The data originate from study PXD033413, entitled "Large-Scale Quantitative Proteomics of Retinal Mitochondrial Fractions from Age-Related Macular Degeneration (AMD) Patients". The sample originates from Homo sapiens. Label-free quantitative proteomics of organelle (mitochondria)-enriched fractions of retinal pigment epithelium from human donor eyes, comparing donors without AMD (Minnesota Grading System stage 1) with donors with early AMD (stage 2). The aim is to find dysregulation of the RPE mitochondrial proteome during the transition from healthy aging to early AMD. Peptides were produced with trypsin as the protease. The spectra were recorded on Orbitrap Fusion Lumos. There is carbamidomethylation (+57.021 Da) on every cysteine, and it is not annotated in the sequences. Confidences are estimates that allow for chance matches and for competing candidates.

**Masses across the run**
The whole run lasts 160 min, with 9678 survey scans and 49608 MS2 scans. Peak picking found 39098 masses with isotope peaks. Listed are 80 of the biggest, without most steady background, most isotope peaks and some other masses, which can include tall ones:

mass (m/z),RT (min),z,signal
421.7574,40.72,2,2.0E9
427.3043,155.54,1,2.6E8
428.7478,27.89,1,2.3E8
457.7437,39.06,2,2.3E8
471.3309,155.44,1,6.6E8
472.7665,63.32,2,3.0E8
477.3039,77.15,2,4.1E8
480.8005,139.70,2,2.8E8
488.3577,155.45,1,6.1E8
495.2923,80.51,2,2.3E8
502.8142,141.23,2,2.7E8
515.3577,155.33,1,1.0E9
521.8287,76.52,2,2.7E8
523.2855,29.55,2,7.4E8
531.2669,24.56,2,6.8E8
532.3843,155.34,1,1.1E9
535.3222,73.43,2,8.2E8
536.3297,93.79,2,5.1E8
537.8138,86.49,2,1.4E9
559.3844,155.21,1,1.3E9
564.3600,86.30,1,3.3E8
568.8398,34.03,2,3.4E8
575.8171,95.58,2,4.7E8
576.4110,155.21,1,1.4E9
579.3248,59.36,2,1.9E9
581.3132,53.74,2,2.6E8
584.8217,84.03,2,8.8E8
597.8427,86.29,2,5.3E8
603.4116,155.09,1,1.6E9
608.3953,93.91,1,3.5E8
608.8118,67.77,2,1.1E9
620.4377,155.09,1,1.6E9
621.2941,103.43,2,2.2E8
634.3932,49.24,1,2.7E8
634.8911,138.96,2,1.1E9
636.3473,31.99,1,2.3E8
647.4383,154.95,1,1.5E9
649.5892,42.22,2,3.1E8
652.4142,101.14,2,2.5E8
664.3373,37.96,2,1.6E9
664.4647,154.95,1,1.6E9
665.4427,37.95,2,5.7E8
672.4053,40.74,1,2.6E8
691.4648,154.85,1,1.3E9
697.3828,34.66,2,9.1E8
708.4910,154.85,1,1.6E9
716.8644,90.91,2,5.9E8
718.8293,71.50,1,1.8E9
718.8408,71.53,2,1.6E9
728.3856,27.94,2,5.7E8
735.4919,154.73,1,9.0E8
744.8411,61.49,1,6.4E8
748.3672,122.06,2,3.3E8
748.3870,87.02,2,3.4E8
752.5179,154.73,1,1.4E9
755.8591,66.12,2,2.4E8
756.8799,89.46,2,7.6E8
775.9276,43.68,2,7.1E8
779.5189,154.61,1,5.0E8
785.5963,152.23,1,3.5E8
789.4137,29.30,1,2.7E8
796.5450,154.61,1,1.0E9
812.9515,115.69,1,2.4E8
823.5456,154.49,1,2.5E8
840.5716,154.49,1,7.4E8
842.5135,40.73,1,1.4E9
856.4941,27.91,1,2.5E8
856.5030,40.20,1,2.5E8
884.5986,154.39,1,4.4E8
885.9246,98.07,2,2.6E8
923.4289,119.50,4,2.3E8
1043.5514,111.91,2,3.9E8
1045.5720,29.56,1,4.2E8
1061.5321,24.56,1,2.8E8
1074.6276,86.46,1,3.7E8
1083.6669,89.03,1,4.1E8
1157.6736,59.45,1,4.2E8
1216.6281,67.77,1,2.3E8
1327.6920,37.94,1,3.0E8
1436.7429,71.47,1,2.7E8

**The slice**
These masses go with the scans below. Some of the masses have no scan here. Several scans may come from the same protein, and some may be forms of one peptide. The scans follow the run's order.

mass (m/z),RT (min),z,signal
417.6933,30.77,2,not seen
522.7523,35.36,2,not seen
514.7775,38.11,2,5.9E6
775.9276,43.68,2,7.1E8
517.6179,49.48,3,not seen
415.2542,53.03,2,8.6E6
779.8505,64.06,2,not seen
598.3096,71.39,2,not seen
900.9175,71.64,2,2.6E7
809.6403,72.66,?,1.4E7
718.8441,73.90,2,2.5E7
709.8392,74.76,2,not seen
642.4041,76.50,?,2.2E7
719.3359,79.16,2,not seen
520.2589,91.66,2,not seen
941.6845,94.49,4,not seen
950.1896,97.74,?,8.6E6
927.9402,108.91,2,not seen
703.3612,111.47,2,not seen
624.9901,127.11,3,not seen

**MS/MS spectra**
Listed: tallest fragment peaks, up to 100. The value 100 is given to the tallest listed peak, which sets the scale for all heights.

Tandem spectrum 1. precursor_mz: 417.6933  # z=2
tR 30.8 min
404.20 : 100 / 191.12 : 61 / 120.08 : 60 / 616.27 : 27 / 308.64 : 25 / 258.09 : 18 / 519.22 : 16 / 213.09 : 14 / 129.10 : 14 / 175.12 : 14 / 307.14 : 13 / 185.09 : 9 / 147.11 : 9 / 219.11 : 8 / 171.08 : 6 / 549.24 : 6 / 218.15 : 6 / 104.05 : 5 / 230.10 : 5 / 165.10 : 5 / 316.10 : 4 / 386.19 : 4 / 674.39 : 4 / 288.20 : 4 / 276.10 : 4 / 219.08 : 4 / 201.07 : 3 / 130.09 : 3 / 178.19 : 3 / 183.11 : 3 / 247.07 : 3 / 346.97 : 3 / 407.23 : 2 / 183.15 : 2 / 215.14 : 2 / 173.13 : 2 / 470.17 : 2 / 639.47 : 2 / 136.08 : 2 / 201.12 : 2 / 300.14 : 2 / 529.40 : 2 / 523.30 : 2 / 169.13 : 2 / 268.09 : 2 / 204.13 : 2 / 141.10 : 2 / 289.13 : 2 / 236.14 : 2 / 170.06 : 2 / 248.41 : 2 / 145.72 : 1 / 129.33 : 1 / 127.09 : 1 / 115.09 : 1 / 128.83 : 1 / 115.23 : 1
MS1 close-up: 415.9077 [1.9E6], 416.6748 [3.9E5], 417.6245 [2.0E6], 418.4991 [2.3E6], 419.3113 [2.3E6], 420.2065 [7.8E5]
First choice: AFPDPCK - 0.98
Marked peaks: 120.08 [Imm-F], 129.10 [y1-H2O], 130.09 [y1-NH3], 147.11 [y1], 185.09 [int PD-CO], 191.12 [a2], 213.09 [int PD], 219.11 [b2], 230.10 [int PC-CO], 258.09 [int PC], 289.13 [y2-H2O], 307.14 [y2], 308.64 [y5²⁺], 404.20 [y3], 470.17 [int PDPC], 519.22 [y4], 616.27 [y5]

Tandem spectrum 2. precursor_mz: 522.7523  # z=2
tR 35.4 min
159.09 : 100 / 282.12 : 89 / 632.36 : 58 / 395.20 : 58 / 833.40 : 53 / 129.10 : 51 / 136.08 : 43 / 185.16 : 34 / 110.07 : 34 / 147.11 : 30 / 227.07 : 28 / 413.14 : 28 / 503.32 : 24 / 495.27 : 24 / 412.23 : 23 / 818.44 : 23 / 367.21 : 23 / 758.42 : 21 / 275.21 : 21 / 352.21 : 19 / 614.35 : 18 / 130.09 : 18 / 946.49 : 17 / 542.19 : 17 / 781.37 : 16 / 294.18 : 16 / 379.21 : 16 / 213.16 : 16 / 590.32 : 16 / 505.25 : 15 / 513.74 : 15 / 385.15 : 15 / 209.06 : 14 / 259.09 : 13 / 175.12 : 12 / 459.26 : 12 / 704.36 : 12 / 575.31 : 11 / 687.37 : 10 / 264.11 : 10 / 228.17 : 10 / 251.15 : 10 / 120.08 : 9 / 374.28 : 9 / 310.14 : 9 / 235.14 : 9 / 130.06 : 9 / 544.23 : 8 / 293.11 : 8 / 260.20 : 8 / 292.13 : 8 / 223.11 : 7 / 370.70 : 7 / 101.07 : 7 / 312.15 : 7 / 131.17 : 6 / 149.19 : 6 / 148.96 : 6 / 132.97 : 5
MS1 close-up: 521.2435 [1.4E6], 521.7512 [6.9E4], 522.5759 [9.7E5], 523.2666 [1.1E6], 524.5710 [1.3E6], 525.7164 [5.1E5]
First choice: EN(-nh3)WEEVKK - 0.75
Marked peaks: 129.10 [y1-H2O], 130.09 [y1-NH3], 147.11 [y1], 159.09 [Imm-W], 209.06 [b2-H2O], 227.07 [b2], 275.21 [y2], 374.28 [y3], 385.15 [a3], 413.14 [b3], 503.32 [y4], 513.74 [parent-H2O²⁺], 542.19 [b4], 614.35 [y5-H2O], 632.36 [y5], 818.44 [y6]

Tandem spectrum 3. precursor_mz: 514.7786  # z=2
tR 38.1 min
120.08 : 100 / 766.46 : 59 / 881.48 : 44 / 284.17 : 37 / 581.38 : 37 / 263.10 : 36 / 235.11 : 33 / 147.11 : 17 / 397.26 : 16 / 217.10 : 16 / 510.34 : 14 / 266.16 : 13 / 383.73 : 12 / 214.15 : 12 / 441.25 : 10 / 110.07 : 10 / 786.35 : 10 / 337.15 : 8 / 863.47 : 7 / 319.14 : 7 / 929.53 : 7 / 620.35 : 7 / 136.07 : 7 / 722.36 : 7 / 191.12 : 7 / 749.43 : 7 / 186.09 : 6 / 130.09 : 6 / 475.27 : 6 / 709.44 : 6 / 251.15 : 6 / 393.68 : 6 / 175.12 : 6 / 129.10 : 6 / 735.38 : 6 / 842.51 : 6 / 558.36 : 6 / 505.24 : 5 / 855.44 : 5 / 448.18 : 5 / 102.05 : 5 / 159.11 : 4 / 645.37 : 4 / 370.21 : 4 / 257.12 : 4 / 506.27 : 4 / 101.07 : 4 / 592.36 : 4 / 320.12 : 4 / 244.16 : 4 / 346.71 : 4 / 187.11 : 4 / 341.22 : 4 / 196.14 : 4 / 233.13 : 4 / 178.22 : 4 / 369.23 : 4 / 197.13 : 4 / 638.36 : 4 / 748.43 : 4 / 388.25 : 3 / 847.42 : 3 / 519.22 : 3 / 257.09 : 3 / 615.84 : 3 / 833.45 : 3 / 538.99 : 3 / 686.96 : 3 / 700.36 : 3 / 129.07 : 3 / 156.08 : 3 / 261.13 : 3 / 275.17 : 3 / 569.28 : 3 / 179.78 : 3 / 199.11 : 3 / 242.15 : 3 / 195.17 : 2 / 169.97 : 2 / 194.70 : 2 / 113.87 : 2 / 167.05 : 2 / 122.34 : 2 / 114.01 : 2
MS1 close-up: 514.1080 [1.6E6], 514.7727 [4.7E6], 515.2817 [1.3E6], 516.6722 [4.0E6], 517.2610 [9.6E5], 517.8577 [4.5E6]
First choice: FDGQALLHK - 0.99
Marked peaks: 101.07 [Imm-Q], 110.07 [Imm-H], 120.08 [Imm-F], 129.10 [y1-H2O], 130.09 [y1-NH3], 147.11 [y1], 186.09 [int GQ], 235.11 [a2], 251.15 [int LH], 257.12 [int GQA], 263.10 [b2], 266.16 [y2-H2O], 284.17 [y2], 320.12 [b3], 346.71 [y6-NH3²⁺], 370.21 [int GQAL], 383.73 [y7²⁺], 397.26 [y3], 441.25 [y8²⁺], 448.18 [b4], 506.27 [parent-NH3²⁺], 510.34 [y4], 519.22 [b5], 581.38 [y5], 709.44 [y6], 749.43 [y7-NH3], 766.46 [y7], 863.47 [y8-H2O], 881.48 [y8]

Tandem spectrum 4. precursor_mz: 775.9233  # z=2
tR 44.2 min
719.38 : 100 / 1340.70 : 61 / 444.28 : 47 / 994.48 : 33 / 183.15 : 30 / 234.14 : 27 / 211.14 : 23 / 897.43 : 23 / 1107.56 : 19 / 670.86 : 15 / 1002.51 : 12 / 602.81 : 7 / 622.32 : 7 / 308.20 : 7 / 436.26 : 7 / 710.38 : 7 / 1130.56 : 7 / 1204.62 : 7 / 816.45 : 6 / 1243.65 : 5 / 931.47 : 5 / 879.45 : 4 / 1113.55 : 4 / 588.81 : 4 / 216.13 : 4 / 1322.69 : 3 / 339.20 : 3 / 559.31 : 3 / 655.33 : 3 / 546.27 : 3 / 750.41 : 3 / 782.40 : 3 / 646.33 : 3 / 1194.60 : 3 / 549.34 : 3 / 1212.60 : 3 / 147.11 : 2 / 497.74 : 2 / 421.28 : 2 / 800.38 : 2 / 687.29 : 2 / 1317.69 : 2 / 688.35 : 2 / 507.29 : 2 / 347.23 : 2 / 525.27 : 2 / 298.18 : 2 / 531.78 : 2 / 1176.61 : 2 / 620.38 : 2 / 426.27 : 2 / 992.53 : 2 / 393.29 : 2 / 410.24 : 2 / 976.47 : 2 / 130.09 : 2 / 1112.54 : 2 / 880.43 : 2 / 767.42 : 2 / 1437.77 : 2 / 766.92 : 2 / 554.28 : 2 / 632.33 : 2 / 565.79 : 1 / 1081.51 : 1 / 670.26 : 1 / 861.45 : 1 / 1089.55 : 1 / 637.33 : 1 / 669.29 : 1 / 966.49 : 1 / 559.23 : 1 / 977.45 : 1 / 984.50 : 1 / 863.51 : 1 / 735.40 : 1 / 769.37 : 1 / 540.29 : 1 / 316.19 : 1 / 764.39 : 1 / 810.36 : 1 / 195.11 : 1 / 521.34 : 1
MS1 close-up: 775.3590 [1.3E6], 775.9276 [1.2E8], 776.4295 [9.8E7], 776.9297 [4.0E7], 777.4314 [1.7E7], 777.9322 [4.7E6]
First choice: IPPLQADKEDPISK - 0.99
Marked peaks: 130.09 [y1-NH3], 147.11 [y1], 183.15 [a2], 195.11 [int PP], 211.14 [b2], 216.13 [y2-H2O], 234.14 [y2], 298.18 [int PIS], 308.20 [b3], 339.20 [int PLQ], 347.23 [y3], 393.29 [a4], 410.24 [int PLQA], 421.28 [b4], 426.27 [y4-H2O], 436.26 [int PPLQ], 444.28 [y4], 507.29 [int PPLQA], 521.34 [a5], 525.27 [int PLQAD], 549.34 [b5], 554.28 [b10²⁺], 559.31 [y5], 565.79 [y10²⁺], 602.81 [b11²⁺], 620.38 [b6], 622.32 [y11²⁺], 670.86 [y12²⁺], 688.35 [y6], 710.38 [y13-H2O²⁺], 719.38 [y13²⁺], 735.40 [b7], 766.92 [parent-H2O²⁺], 767.42 [parent-NH3²⁺], 816.45 [y7], 863.51 [b8], 931.47 [y8], 984.50 [y9-H2O], 992.53 [b9], 1002.51 [y9], 1089.55 [b10-H2O], 1107.56 [b10], 1113.55 [y10-NH3], 1130.56 [y10], 1204.62 [b11], 1243.65 [y11], 1317.69 [b12], 1322.69 [y12-H2O], 1340.70 [y12], 1437.77 [y13]

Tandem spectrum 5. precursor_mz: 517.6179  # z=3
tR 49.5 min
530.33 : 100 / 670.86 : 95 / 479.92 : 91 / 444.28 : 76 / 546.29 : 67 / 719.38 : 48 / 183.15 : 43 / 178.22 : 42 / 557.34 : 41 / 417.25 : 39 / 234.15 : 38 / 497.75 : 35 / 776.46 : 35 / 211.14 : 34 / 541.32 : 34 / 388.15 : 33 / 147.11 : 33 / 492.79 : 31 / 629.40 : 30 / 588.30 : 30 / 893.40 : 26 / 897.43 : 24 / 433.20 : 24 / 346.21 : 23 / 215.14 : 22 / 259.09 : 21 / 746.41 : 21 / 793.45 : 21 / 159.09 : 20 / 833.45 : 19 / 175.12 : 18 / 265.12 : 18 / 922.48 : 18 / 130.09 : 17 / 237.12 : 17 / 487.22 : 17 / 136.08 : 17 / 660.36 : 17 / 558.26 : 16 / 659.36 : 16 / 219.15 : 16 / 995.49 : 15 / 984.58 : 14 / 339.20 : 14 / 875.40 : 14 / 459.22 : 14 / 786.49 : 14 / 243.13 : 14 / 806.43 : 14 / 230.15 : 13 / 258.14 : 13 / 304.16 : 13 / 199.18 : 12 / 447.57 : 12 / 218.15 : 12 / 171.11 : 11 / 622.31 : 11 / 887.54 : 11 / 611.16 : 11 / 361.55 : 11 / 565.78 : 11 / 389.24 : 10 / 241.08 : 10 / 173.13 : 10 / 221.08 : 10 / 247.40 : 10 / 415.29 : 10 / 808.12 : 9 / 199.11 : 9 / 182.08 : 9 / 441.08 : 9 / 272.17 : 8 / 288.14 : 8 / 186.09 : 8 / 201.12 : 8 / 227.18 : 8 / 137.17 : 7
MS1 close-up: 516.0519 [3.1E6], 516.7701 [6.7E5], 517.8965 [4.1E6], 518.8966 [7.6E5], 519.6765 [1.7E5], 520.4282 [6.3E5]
Same neutral mass as scan 4, in a different charge state, but 5 min later. Shared peaks include that scan's b2, y1, y2, y4, y10²⁺, y12²⁺ and y13²⁺.
First choice: IPPLQADKEDPISK - 0.90
Marked peaks: 130.09 [y1-NH3], 147.11 [y1], 183.15 [a2], 211.14 [b2], 234.15 [y2], 339.20 [int PLQ], 444.28 [y4], 447.57 [y12³⁺], 479.92 [y13³⁺], 565.78 [y10²⁺], 622.31 [int PPLQAD], 659.36 [b12²⁺], 670.86 [y12²⁺], 719.38 [y13²⁺]

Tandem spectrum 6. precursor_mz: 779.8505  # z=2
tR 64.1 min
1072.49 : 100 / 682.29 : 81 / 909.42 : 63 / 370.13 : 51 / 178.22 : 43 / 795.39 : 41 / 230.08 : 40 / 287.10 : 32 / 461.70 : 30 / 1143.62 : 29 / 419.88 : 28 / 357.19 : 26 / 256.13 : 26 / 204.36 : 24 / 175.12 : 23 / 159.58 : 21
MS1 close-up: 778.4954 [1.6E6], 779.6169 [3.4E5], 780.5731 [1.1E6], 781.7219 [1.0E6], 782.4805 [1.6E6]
First choice: NDGTVYNIGNCFGK - 0.90
Marked peaks: 230.08 [b2], 287.10 [b3], 370.13 [b4-H2O], 682.29 [y6], 795.39 [y7], 909.42 [y8], 1072.49 [y9]

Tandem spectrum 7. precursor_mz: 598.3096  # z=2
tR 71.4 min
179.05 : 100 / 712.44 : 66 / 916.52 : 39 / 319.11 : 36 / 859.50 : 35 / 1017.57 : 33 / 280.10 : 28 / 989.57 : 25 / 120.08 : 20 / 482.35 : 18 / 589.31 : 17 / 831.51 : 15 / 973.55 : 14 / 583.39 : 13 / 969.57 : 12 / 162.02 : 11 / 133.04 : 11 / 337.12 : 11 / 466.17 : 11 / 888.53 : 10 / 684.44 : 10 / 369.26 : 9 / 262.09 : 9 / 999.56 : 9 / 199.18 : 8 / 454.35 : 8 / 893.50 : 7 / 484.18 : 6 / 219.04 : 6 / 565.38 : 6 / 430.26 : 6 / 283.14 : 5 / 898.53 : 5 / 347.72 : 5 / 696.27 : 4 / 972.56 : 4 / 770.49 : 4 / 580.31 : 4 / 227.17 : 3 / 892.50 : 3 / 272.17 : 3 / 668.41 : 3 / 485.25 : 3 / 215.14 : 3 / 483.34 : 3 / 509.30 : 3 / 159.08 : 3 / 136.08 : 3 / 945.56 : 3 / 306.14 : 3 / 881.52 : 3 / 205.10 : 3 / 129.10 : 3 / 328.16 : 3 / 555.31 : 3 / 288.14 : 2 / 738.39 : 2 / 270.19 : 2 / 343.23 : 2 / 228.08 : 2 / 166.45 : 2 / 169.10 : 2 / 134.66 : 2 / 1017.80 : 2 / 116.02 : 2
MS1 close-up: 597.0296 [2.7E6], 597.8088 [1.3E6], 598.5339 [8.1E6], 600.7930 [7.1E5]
First choice: RIVITEFGTC - 0.99
Marked peaks: 120.08 [Imm-F], 133.04 [Imm-C(cam)], 159.08 [int GT], 179.05 [y1], 205.10 [int FG], 215.14 [int IT], 262.09 [y2-H2O], 270.19 [b2], 280.10 [y2], 288.14 [int FGT-H2O], 306.14 [int FGT], 319.11 [y3-H2O], 337.12 [y3], 347.72 [b6-H2O²⁺], 369.26 [b3], 454.35 [a4], 466.17 [y4-H2O], 482.35 [b4], 484.18 [y4], 565.38 [b5-H2O], 583.39 [b5], 589.31 [parent-H2O²⁺], 684.44 [a6], 712.44 [b6], 831.51 [a7], 859.50 [b7], 888.53 [a8], 916.52 [b8], 989.57 [a9], 999.56 [b9-H2O], 1017.57 [b9]

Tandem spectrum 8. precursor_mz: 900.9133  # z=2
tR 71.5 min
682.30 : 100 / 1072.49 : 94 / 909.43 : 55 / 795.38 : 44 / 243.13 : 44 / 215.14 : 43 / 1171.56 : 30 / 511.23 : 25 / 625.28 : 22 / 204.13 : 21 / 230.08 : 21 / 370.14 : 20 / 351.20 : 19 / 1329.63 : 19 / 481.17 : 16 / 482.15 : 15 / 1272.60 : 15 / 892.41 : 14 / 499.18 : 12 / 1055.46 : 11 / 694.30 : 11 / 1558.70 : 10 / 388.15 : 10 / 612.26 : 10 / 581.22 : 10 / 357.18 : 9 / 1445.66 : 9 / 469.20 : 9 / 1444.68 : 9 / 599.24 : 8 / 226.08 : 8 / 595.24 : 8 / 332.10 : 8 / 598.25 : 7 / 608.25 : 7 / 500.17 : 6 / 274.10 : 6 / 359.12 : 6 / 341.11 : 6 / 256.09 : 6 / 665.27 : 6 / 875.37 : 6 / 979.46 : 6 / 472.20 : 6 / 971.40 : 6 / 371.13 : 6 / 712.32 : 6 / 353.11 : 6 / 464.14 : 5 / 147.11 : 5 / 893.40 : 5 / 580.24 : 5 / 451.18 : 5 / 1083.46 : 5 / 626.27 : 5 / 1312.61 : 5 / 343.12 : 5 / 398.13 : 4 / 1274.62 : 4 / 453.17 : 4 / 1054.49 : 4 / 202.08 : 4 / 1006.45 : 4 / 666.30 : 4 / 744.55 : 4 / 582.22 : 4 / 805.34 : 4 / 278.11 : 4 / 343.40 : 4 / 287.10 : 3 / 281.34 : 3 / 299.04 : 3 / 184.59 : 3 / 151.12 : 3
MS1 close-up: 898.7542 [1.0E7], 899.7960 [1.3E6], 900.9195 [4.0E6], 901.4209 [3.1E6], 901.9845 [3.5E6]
Relative to scan 6, this peptide measures about 242.13 Da heavier. The peaks in common include scan 6's y6, y7, y8 and y9. Shifted by that mass: that scan's b2 to 472.20 (b4 here).
First choice: IENDGTVYNIGNCFGK - 0.99
Marked peaks: 147.11 [y1], 202.08 [int ND-CO], 204.13 [y2], 215.14 [a2], 230.08 [int ND], 243.13 [b2], 256.09 [int DGT-H2O], 274.10 [int DGT], 278.11 [int YN], 287.10 [int NDG], 332.10 [int GNC], 341.11 [int END-H2O], 351.20 [y3], 357.18 [b3], 359.12 [int END], 388.15 [int NDGT], 472.20 [b4], 511.23 [y4], 608.25 [y5-NH3], 612.26 [b6-H2O], 625.28 [y5], 665.27 [y6-NH3], 682.30 [y6], 712.32 [b7-NH3], 795.38 [y7], 875.37 [b8-NH3], 892.41 [b8], 909.43 [y8], 1006.45 [b9], 1055.46 [y9-NH3], 1072.49 [y9], 1171.56 [y10], 1272.60 [y11], 1312.61 [y12-NH3], 1329.63 [y12], 1558.70 [y14]

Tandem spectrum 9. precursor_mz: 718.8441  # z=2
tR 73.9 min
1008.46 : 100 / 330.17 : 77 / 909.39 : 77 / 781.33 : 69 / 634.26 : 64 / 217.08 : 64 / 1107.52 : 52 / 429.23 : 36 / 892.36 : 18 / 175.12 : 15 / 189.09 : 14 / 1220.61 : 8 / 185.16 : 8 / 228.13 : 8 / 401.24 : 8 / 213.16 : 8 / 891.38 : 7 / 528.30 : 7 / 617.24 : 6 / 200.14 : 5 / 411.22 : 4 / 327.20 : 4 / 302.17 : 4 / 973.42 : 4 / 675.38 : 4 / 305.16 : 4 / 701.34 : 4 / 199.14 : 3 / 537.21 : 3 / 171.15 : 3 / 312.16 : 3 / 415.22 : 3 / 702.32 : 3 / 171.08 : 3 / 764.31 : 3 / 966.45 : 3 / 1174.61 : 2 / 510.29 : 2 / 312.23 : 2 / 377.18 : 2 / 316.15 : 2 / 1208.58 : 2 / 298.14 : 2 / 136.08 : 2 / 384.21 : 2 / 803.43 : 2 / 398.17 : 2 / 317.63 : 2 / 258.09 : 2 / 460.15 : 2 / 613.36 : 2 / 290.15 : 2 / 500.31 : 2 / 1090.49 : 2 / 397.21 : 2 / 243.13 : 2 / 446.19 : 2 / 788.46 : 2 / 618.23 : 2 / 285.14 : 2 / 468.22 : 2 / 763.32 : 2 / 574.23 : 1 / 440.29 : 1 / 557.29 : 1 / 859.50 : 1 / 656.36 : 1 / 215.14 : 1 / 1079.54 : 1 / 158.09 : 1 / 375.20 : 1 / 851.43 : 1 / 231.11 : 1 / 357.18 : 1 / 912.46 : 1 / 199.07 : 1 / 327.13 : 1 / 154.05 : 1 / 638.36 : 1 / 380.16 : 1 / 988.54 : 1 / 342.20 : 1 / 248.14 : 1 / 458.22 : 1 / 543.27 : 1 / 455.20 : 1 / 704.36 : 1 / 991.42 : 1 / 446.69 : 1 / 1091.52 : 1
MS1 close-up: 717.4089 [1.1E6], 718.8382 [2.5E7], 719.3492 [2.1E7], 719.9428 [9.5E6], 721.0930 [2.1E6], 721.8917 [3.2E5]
First choice: SEIVVQFPCSDR - 0.99
Marked peaks: 158.09 [y1-NH3], 171.15 [int VV-CO], 175.12 [y1], 185.16 [int IV-CO], 189.09 [a2], 199.07 [b2-H2O], 199.14 [int VV], 200.14 [int VQ-CO], 213.16 [int IV], 215.14 [int EI-CO], 217.08 [b2], 228.13 [int VQ], 243.13 [int EI], 258.09 [int PC], 290.15 [y2], 302.17 [a3], 312.16 [b3-H2O], 312.23 [int IVV], 327.20 [int VVQ], 330.17 [b3], 342.20 [int EIV], 375.20 [int VQF], 377.18 [y3], 401.24 [a4], 411.22 [b4-H2O], 429.23 [b4], 440.29 [int IVVQ], 446.19 [y7-H2O²⁺], 460.15 [int PCSD], 500.31 [a5], 510.29 [b5-H2O], 528.30 [b5], 537.21 [y4], 617.24 [y5-NH3], 634.26 [y5], 638.36 [b6-H2O], 656.36 [b6], 763.32 [y6-H2O], 781.33 [y6], 803.43 [b7], 891.38 [y7-H2O], 892.36 [y7-NH3], 909.39 [y7], 991.42 [y8-NH3], 1008.46 [y8], 1090.49 [y9-NH3], 1107.52 [y9], 1220.61 [y10]

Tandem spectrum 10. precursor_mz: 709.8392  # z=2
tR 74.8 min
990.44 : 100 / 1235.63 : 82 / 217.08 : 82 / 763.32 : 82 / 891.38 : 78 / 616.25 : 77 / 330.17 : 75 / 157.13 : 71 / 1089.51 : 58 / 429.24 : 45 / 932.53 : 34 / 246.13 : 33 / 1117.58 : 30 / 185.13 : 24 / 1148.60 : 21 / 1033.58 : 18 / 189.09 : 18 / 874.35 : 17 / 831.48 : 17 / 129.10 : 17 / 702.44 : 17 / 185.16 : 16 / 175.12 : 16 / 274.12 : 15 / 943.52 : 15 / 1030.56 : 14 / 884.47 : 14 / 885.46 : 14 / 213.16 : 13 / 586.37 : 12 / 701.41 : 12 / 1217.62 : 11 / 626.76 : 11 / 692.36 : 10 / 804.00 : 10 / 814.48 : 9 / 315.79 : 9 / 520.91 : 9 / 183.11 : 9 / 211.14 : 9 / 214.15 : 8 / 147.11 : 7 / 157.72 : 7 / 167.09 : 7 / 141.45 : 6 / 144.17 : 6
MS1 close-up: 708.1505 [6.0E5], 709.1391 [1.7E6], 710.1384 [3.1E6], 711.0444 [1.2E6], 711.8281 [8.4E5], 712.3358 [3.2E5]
Compared with scan 9, this peptide measures about 18.01 Da lighter. Recurring here: scan 9's b2, b3, b4 and y1. Moved by the same mass: scan 9's y5 to 616.25, y6 to 763.32, y7 to 891.38, y8 to 990.44, y9 to 1089.51.
First choice: SEIVVQFPCSD(-h2o)R - 0.70 / SEIVVQFPCS(-h2o)DR - 0.20
Localization is not certain.
Marked peaks (top candidate): 175.12 [y1], 185.16 [int IV-CO], 189.09 [a2], 213.16 [int IV], 217.08 [b2], 330.17 [b3], 429.24 [b4], 616.25 [y5], 763.32 [y6], 874.35 [y7-NH3], 891.38 [y7], 990.44 [y8], 1089.51 [y9]

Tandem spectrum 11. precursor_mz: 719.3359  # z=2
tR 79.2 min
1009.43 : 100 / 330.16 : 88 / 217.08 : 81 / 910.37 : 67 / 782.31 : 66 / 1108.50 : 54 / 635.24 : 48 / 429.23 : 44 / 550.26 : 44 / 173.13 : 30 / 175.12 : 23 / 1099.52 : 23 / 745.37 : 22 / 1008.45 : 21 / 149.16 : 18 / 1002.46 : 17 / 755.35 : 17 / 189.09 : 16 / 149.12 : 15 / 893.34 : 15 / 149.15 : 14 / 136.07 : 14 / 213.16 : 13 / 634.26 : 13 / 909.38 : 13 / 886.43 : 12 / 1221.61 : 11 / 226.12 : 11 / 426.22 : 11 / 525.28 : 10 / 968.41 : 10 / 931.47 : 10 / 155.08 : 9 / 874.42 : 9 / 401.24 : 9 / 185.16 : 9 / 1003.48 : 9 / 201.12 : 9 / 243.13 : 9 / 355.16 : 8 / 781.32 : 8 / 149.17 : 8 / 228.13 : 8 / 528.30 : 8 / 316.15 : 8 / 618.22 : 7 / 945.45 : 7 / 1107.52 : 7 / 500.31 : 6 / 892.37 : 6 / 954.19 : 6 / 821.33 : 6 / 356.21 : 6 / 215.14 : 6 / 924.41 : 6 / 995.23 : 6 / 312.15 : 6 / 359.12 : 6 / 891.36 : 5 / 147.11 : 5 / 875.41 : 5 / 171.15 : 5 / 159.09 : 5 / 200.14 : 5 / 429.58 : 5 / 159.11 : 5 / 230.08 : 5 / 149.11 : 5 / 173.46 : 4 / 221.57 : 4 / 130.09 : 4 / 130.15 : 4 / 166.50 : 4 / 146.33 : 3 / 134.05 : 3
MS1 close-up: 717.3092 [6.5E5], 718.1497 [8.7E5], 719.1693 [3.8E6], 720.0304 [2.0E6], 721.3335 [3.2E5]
First choice: no peptide assigned

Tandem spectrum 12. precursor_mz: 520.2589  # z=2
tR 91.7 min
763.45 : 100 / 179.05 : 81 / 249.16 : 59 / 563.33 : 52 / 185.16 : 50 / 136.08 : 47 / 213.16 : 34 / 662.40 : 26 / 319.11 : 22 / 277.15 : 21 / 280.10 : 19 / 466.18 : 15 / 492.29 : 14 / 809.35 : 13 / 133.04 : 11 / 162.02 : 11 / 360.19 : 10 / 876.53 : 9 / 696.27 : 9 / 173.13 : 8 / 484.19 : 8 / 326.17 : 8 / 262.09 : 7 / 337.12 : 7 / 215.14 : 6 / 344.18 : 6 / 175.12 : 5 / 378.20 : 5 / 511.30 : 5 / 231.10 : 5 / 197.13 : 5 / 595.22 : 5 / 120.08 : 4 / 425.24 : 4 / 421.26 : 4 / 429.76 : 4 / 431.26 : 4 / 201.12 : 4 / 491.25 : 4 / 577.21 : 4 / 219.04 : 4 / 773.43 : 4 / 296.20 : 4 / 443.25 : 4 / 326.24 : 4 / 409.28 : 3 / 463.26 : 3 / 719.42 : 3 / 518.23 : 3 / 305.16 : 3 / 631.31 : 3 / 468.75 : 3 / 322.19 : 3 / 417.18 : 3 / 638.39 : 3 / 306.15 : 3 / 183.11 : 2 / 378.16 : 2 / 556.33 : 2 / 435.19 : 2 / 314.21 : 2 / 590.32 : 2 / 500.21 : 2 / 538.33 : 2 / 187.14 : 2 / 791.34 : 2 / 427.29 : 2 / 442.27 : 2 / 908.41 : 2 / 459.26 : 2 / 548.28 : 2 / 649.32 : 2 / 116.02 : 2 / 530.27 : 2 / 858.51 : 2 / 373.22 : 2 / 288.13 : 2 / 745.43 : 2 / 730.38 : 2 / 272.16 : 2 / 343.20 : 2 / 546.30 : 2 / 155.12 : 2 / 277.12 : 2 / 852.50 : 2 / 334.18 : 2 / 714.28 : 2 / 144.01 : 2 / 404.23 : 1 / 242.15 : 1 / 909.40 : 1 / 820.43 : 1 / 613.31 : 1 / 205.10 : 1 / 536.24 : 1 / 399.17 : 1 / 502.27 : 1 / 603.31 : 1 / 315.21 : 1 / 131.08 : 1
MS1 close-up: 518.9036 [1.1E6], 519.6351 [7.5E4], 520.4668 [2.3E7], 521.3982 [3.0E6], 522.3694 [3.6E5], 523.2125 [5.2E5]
Compared with scan 7, the neutral mass is about 156.10 Da lighter. Shared peaks include scan 7's y1, y2, y3 and y4. Shifted by that mass: that scan's b3 to 213.16 (b2 here), b4 to 326.24 (b3 here), b5 to 427.29 (b4 here), b6 to 556.33 (b5 here).
First choice: IVITEFGTC - 0.99
Marked peaks: 120.08 [Imm-F], 133.04 [Imm-C(cam)], 179.05 [y1], 185.16 [a2], 213.16 [b2], 262.09 [y2-H2O], 280.10 [y2], 288.13 [int FGT-H2O], 296.20 [int VIT-H2O], 306.15 [int FGT], 314.21 [int VIT], 319.11 [y3-H2O], 326.17 [int ITE-H2O], 326.24 [b3], 337.12 [y3], 344.18 [int ITE], 378.16 [int TEF], 409.28 [b4-H2O], 427.29 [b4], 435.19 [int TEFG], 443.25 [int VITE], 466.18 [y4-H2O], 484.19 [y4], 491.25 [int ITEF], 538.33 [b5-H2O], 556.33 [b5], 595.22 [y5-H2O], 696.27 [y6-H2O], 809.35 [y7-H2O], 908.41 [y8-H2O]

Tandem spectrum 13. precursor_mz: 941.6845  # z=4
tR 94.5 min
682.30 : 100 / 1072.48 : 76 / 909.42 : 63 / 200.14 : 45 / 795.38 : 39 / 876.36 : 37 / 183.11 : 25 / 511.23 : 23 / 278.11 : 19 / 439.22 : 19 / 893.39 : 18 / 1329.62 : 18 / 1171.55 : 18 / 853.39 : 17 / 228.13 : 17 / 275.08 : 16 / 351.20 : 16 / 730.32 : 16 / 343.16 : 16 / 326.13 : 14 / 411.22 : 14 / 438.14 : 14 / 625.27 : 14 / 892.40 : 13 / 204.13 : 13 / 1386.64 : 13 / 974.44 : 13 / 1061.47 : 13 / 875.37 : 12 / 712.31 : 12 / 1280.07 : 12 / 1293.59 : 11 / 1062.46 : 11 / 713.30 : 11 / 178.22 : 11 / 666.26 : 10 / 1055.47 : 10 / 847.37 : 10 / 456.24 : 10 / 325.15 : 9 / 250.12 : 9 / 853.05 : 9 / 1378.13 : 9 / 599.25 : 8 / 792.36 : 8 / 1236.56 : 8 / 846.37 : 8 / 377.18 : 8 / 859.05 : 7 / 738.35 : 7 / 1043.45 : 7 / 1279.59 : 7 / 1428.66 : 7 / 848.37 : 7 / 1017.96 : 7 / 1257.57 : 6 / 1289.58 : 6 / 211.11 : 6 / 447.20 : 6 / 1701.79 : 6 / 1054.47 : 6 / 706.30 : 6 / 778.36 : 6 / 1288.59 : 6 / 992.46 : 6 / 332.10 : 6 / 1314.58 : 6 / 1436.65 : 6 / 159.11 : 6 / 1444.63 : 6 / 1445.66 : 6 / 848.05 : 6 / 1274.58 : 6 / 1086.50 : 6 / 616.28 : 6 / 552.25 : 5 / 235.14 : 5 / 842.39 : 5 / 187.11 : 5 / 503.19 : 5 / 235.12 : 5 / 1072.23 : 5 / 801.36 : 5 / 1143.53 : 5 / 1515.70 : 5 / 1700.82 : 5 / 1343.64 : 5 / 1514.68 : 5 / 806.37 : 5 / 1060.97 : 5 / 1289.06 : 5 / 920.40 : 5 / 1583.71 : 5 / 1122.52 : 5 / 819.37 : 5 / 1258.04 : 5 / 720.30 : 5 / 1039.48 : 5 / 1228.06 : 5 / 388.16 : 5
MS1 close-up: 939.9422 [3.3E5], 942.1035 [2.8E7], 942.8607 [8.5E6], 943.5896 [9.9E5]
Relative to scan 8, the neutral mass is about 1962.90 Da heavier. Shared peaks include scan 8's y4, y5, y6, y7, y8, y9, y10 and y12.
First choice: QVDLCNYVSVNGATAHPHIENDGTVYNIGNCFGK - 0.99
Marked peaks: 187.11 [y2-NH3], 200.14 [a2], 204.13 [y2], 211.11 [b2-NH3], 228.13 [b2], 235.12 [int HP], 250.12 [int NY-CO], 275.08 [int CN], 278.11 [int NY], 325.15 [b3-H2O], 326.13 [b3-NH3], 332.10 [int GNC], 343.16 [b3], 351.20 [y3], 377.18 [int NYV], 388.16 [int LCN], 438.14 [int CNY], 439.22 [b4-NH3], 456.24 [b4], 503.19 [int DLCN], 511.23 [y4], 599.25 [b5-NH3], 616.28 [b5], 625.27 [y5], 682.30 [y6], 712.31 [b6-H2O], 713.30 [b6-NH3], 730.32 [b6], 778.36 [y7-NH3], 795.38 [y7], 875.37 [b7-H2O], 876.36 [b7-NH3], 892.40 [y8-NH3], 893.39 [b7], 909.42 [y8], 974.44 [b8-H2O], 992.46 [b8], 1017.96 [y18²⁺], 1055.47 [y9-NH3], 1061.47 [b9-H2O], 1062.46 [b9-NH3], 1072.48 [y9], 1086.50 [y19²⁺], 1171.55 [y10], 1228.06 [y23-NH3²⁺], 1236.56 [y23²⁺], 1274.58 [b11-H2O], 1288.59 [b24-NH3²⁺], 1293.59 [y24²⁺], 1329.62 [y12], 1378.13 [y26-NH3²⁺], 1386.64 [y26²⁺], 1444.63 [y13]

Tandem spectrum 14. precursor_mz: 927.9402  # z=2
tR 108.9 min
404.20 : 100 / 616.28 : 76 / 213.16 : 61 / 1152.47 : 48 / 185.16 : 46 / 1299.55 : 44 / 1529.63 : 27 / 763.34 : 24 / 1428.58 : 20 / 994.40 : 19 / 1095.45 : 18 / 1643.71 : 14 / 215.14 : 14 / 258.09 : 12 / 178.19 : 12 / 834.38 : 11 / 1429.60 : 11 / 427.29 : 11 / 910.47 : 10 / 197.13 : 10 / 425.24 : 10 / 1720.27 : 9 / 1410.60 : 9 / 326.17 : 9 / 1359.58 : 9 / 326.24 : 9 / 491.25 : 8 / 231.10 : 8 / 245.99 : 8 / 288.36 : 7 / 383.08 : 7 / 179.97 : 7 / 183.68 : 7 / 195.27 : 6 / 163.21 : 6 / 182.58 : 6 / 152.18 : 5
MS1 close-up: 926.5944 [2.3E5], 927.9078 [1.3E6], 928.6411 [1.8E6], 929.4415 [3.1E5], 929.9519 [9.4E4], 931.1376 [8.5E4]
Against scan 12, the neutral mass is about 815.36 Da heavier. Shared peaks include scan 12's b2, b3 and b4. Moved by the same mass: scan 12's y1 to 994.40 (y8 here), y2 to 1095.45 (y9 here), y3 to 1152.47 (y10 here), y4 to 1299.55 (y11 here).
First choice: IVITEFGTCAFPDPCK - 0.99
Marked peaks: 185.16 [a2], 197.13 [int IT-H2O], 213.16 [b2], 215.14 [int IT], 231.10 [int TE], 258.09 [int PC], 326.24 [b3], 404.20 [y3], 427.29 [b4], 491.25 [int ITEF], 616.28 [y5], 763.34 [y6], 834.38 [y7], 994.40 [y8], 1095.45 [y9], 1152.47 [y10], 1299.55 [y11], 1410.60 [y12-H2O], 1428.58 [y12], 1529.63 [y13]

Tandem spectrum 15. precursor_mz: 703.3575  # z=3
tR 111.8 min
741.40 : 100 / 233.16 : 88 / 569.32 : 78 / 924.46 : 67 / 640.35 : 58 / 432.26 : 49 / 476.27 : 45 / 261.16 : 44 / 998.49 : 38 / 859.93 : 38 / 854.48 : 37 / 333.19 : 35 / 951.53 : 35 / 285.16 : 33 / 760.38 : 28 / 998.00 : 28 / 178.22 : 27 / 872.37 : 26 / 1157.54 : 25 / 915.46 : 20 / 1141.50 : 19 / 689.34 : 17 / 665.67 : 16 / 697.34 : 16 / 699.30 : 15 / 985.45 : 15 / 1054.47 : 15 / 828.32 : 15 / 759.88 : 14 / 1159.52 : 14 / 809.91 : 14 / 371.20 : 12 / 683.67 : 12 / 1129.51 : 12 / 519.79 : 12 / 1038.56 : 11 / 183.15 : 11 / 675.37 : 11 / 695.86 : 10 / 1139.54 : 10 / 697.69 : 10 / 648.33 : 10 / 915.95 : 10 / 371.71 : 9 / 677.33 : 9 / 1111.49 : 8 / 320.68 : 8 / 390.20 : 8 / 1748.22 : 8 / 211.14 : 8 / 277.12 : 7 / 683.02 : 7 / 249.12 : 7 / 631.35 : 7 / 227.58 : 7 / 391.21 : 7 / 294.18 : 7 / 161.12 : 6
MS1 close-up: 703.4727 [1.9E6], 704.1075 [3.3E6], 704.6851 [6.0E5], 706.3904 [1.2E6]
First choice: LFETVEELSSPLTAHVTGR with a sodium ion in place of a proton (+21.982 Da); the site is not settled - 0.90
Marked peaks: 183.15 [int PL-CO], 211.14 [int PL], 233.16 [a2], 249.12 [int FE-CO], 261.16 [b2], 277.12 [int FE], 285.16 [y5²⁺], 320.68 [y6²⁺], 333.19 [y3], 371.20 [y7²⁺], 390.20 [b3], 432.26 [y4], 476.27 [y9²⁺], 519.79 [y10²⁺], 569.32 [y5], 640.35 [y6], 697.69 [parent-NH3³⁺], 741.40 [y7], 759.88 [y14²⁺], 854.48 [y8], 859.93 [y16²⁺], 915.46 [y17-H2O²⁺], 915.95 [y17-NH3²⁺], 924.46 [y17²⁺], 951.53 [y9], 998.00 [y18²⁺], 998.49 [y18²⁺ iso1], 1038.56 [y10], 1139.54 [b10-H2O], 1157.54 [b10]

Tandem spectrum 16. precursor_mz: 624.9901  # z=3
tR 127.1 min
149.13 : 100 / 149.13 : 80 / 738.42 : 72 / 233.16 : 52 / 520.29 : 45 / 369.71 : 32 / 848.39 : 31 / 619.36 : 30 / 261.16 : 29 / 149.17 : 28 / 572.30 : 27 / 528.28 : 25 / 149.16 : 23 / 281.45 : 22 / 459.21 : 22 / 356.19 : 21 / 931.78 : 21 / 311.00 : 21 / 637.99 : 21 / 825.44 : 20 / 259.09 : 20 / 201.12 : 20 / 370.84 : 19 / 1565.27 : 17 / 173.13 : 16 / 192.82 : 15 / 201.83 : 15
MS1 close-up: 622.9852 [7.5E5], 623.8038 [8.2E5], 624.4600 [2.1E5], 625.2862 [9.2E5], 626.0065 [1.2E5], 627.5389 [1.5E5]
First choice: LFETVEELSSPLTAHVT - 0.90
Marked peaks: 201.12 [y2-H2O], 233.16 [a2], 261.16 [b2], 356.19 [y3], 369.71 [y7²⁺], 528.28 [y5], 572.30 [b5-H2O], 738.42 [y7], 825.44 [y8], 848.39 [b7]

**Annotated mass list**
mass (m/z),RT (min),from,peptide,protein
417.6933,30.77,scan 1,AFPDPCK,RPE65
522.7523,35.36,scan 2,EN(-nh3)WEEVKK (uncertain),"RPE65, if the peptide is right"
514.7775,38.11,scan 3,FDGQALLHK,RPE65
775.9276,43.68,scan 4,IPPLQADKEDPISK,RPE65
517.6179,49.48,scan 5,IPPLQADKEDPISK,RPE65
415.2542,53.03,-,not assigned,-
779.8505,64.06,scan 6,NDGTVYNIGNCFGK,RPE65
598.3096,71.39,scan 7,RIVITEFGTC,RPE65
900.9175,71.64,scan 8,IENDGTVYNIGNCFGK,RPE65
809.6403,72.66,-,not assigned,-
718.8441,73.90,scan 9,SEIVVQFPCSDR,RPE65
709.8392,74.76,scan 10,SEIVVQFPCSD(-h2o)R (site uncertain),RPE65
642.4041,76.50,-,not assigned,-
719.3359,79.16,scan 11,not assigned,-
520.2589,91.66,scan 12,IVITEFGTC,RPE65
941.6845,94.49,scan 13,QVDLCNYVSVNGATAHPHIENDGTVYNIGNCFGK,RPE65
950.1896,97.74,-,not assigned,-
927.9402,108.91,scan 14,IVITEFGTCAFPDPCK,RPE65
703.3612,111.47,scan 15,LFETVEELSSPLTAHVTGR + a sodium ion in place of a proton (+21.982 Da) (site open),RPE65
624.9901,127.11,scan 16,LFETVEELSSPLTAHVT,RPE65

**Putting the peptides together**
- Scans 1, 3, 4, 5, 6, 7, 8, 9, 10, 12, 13, 14, 15 and 16: 12 peptides of Retinoid isomerohydrolase (RPE65, Q16518). These scans cover residues 15-33, 61-69, 97-113, 165-198 and 209-234 of its 533 residues. Scan 2 may belong here too.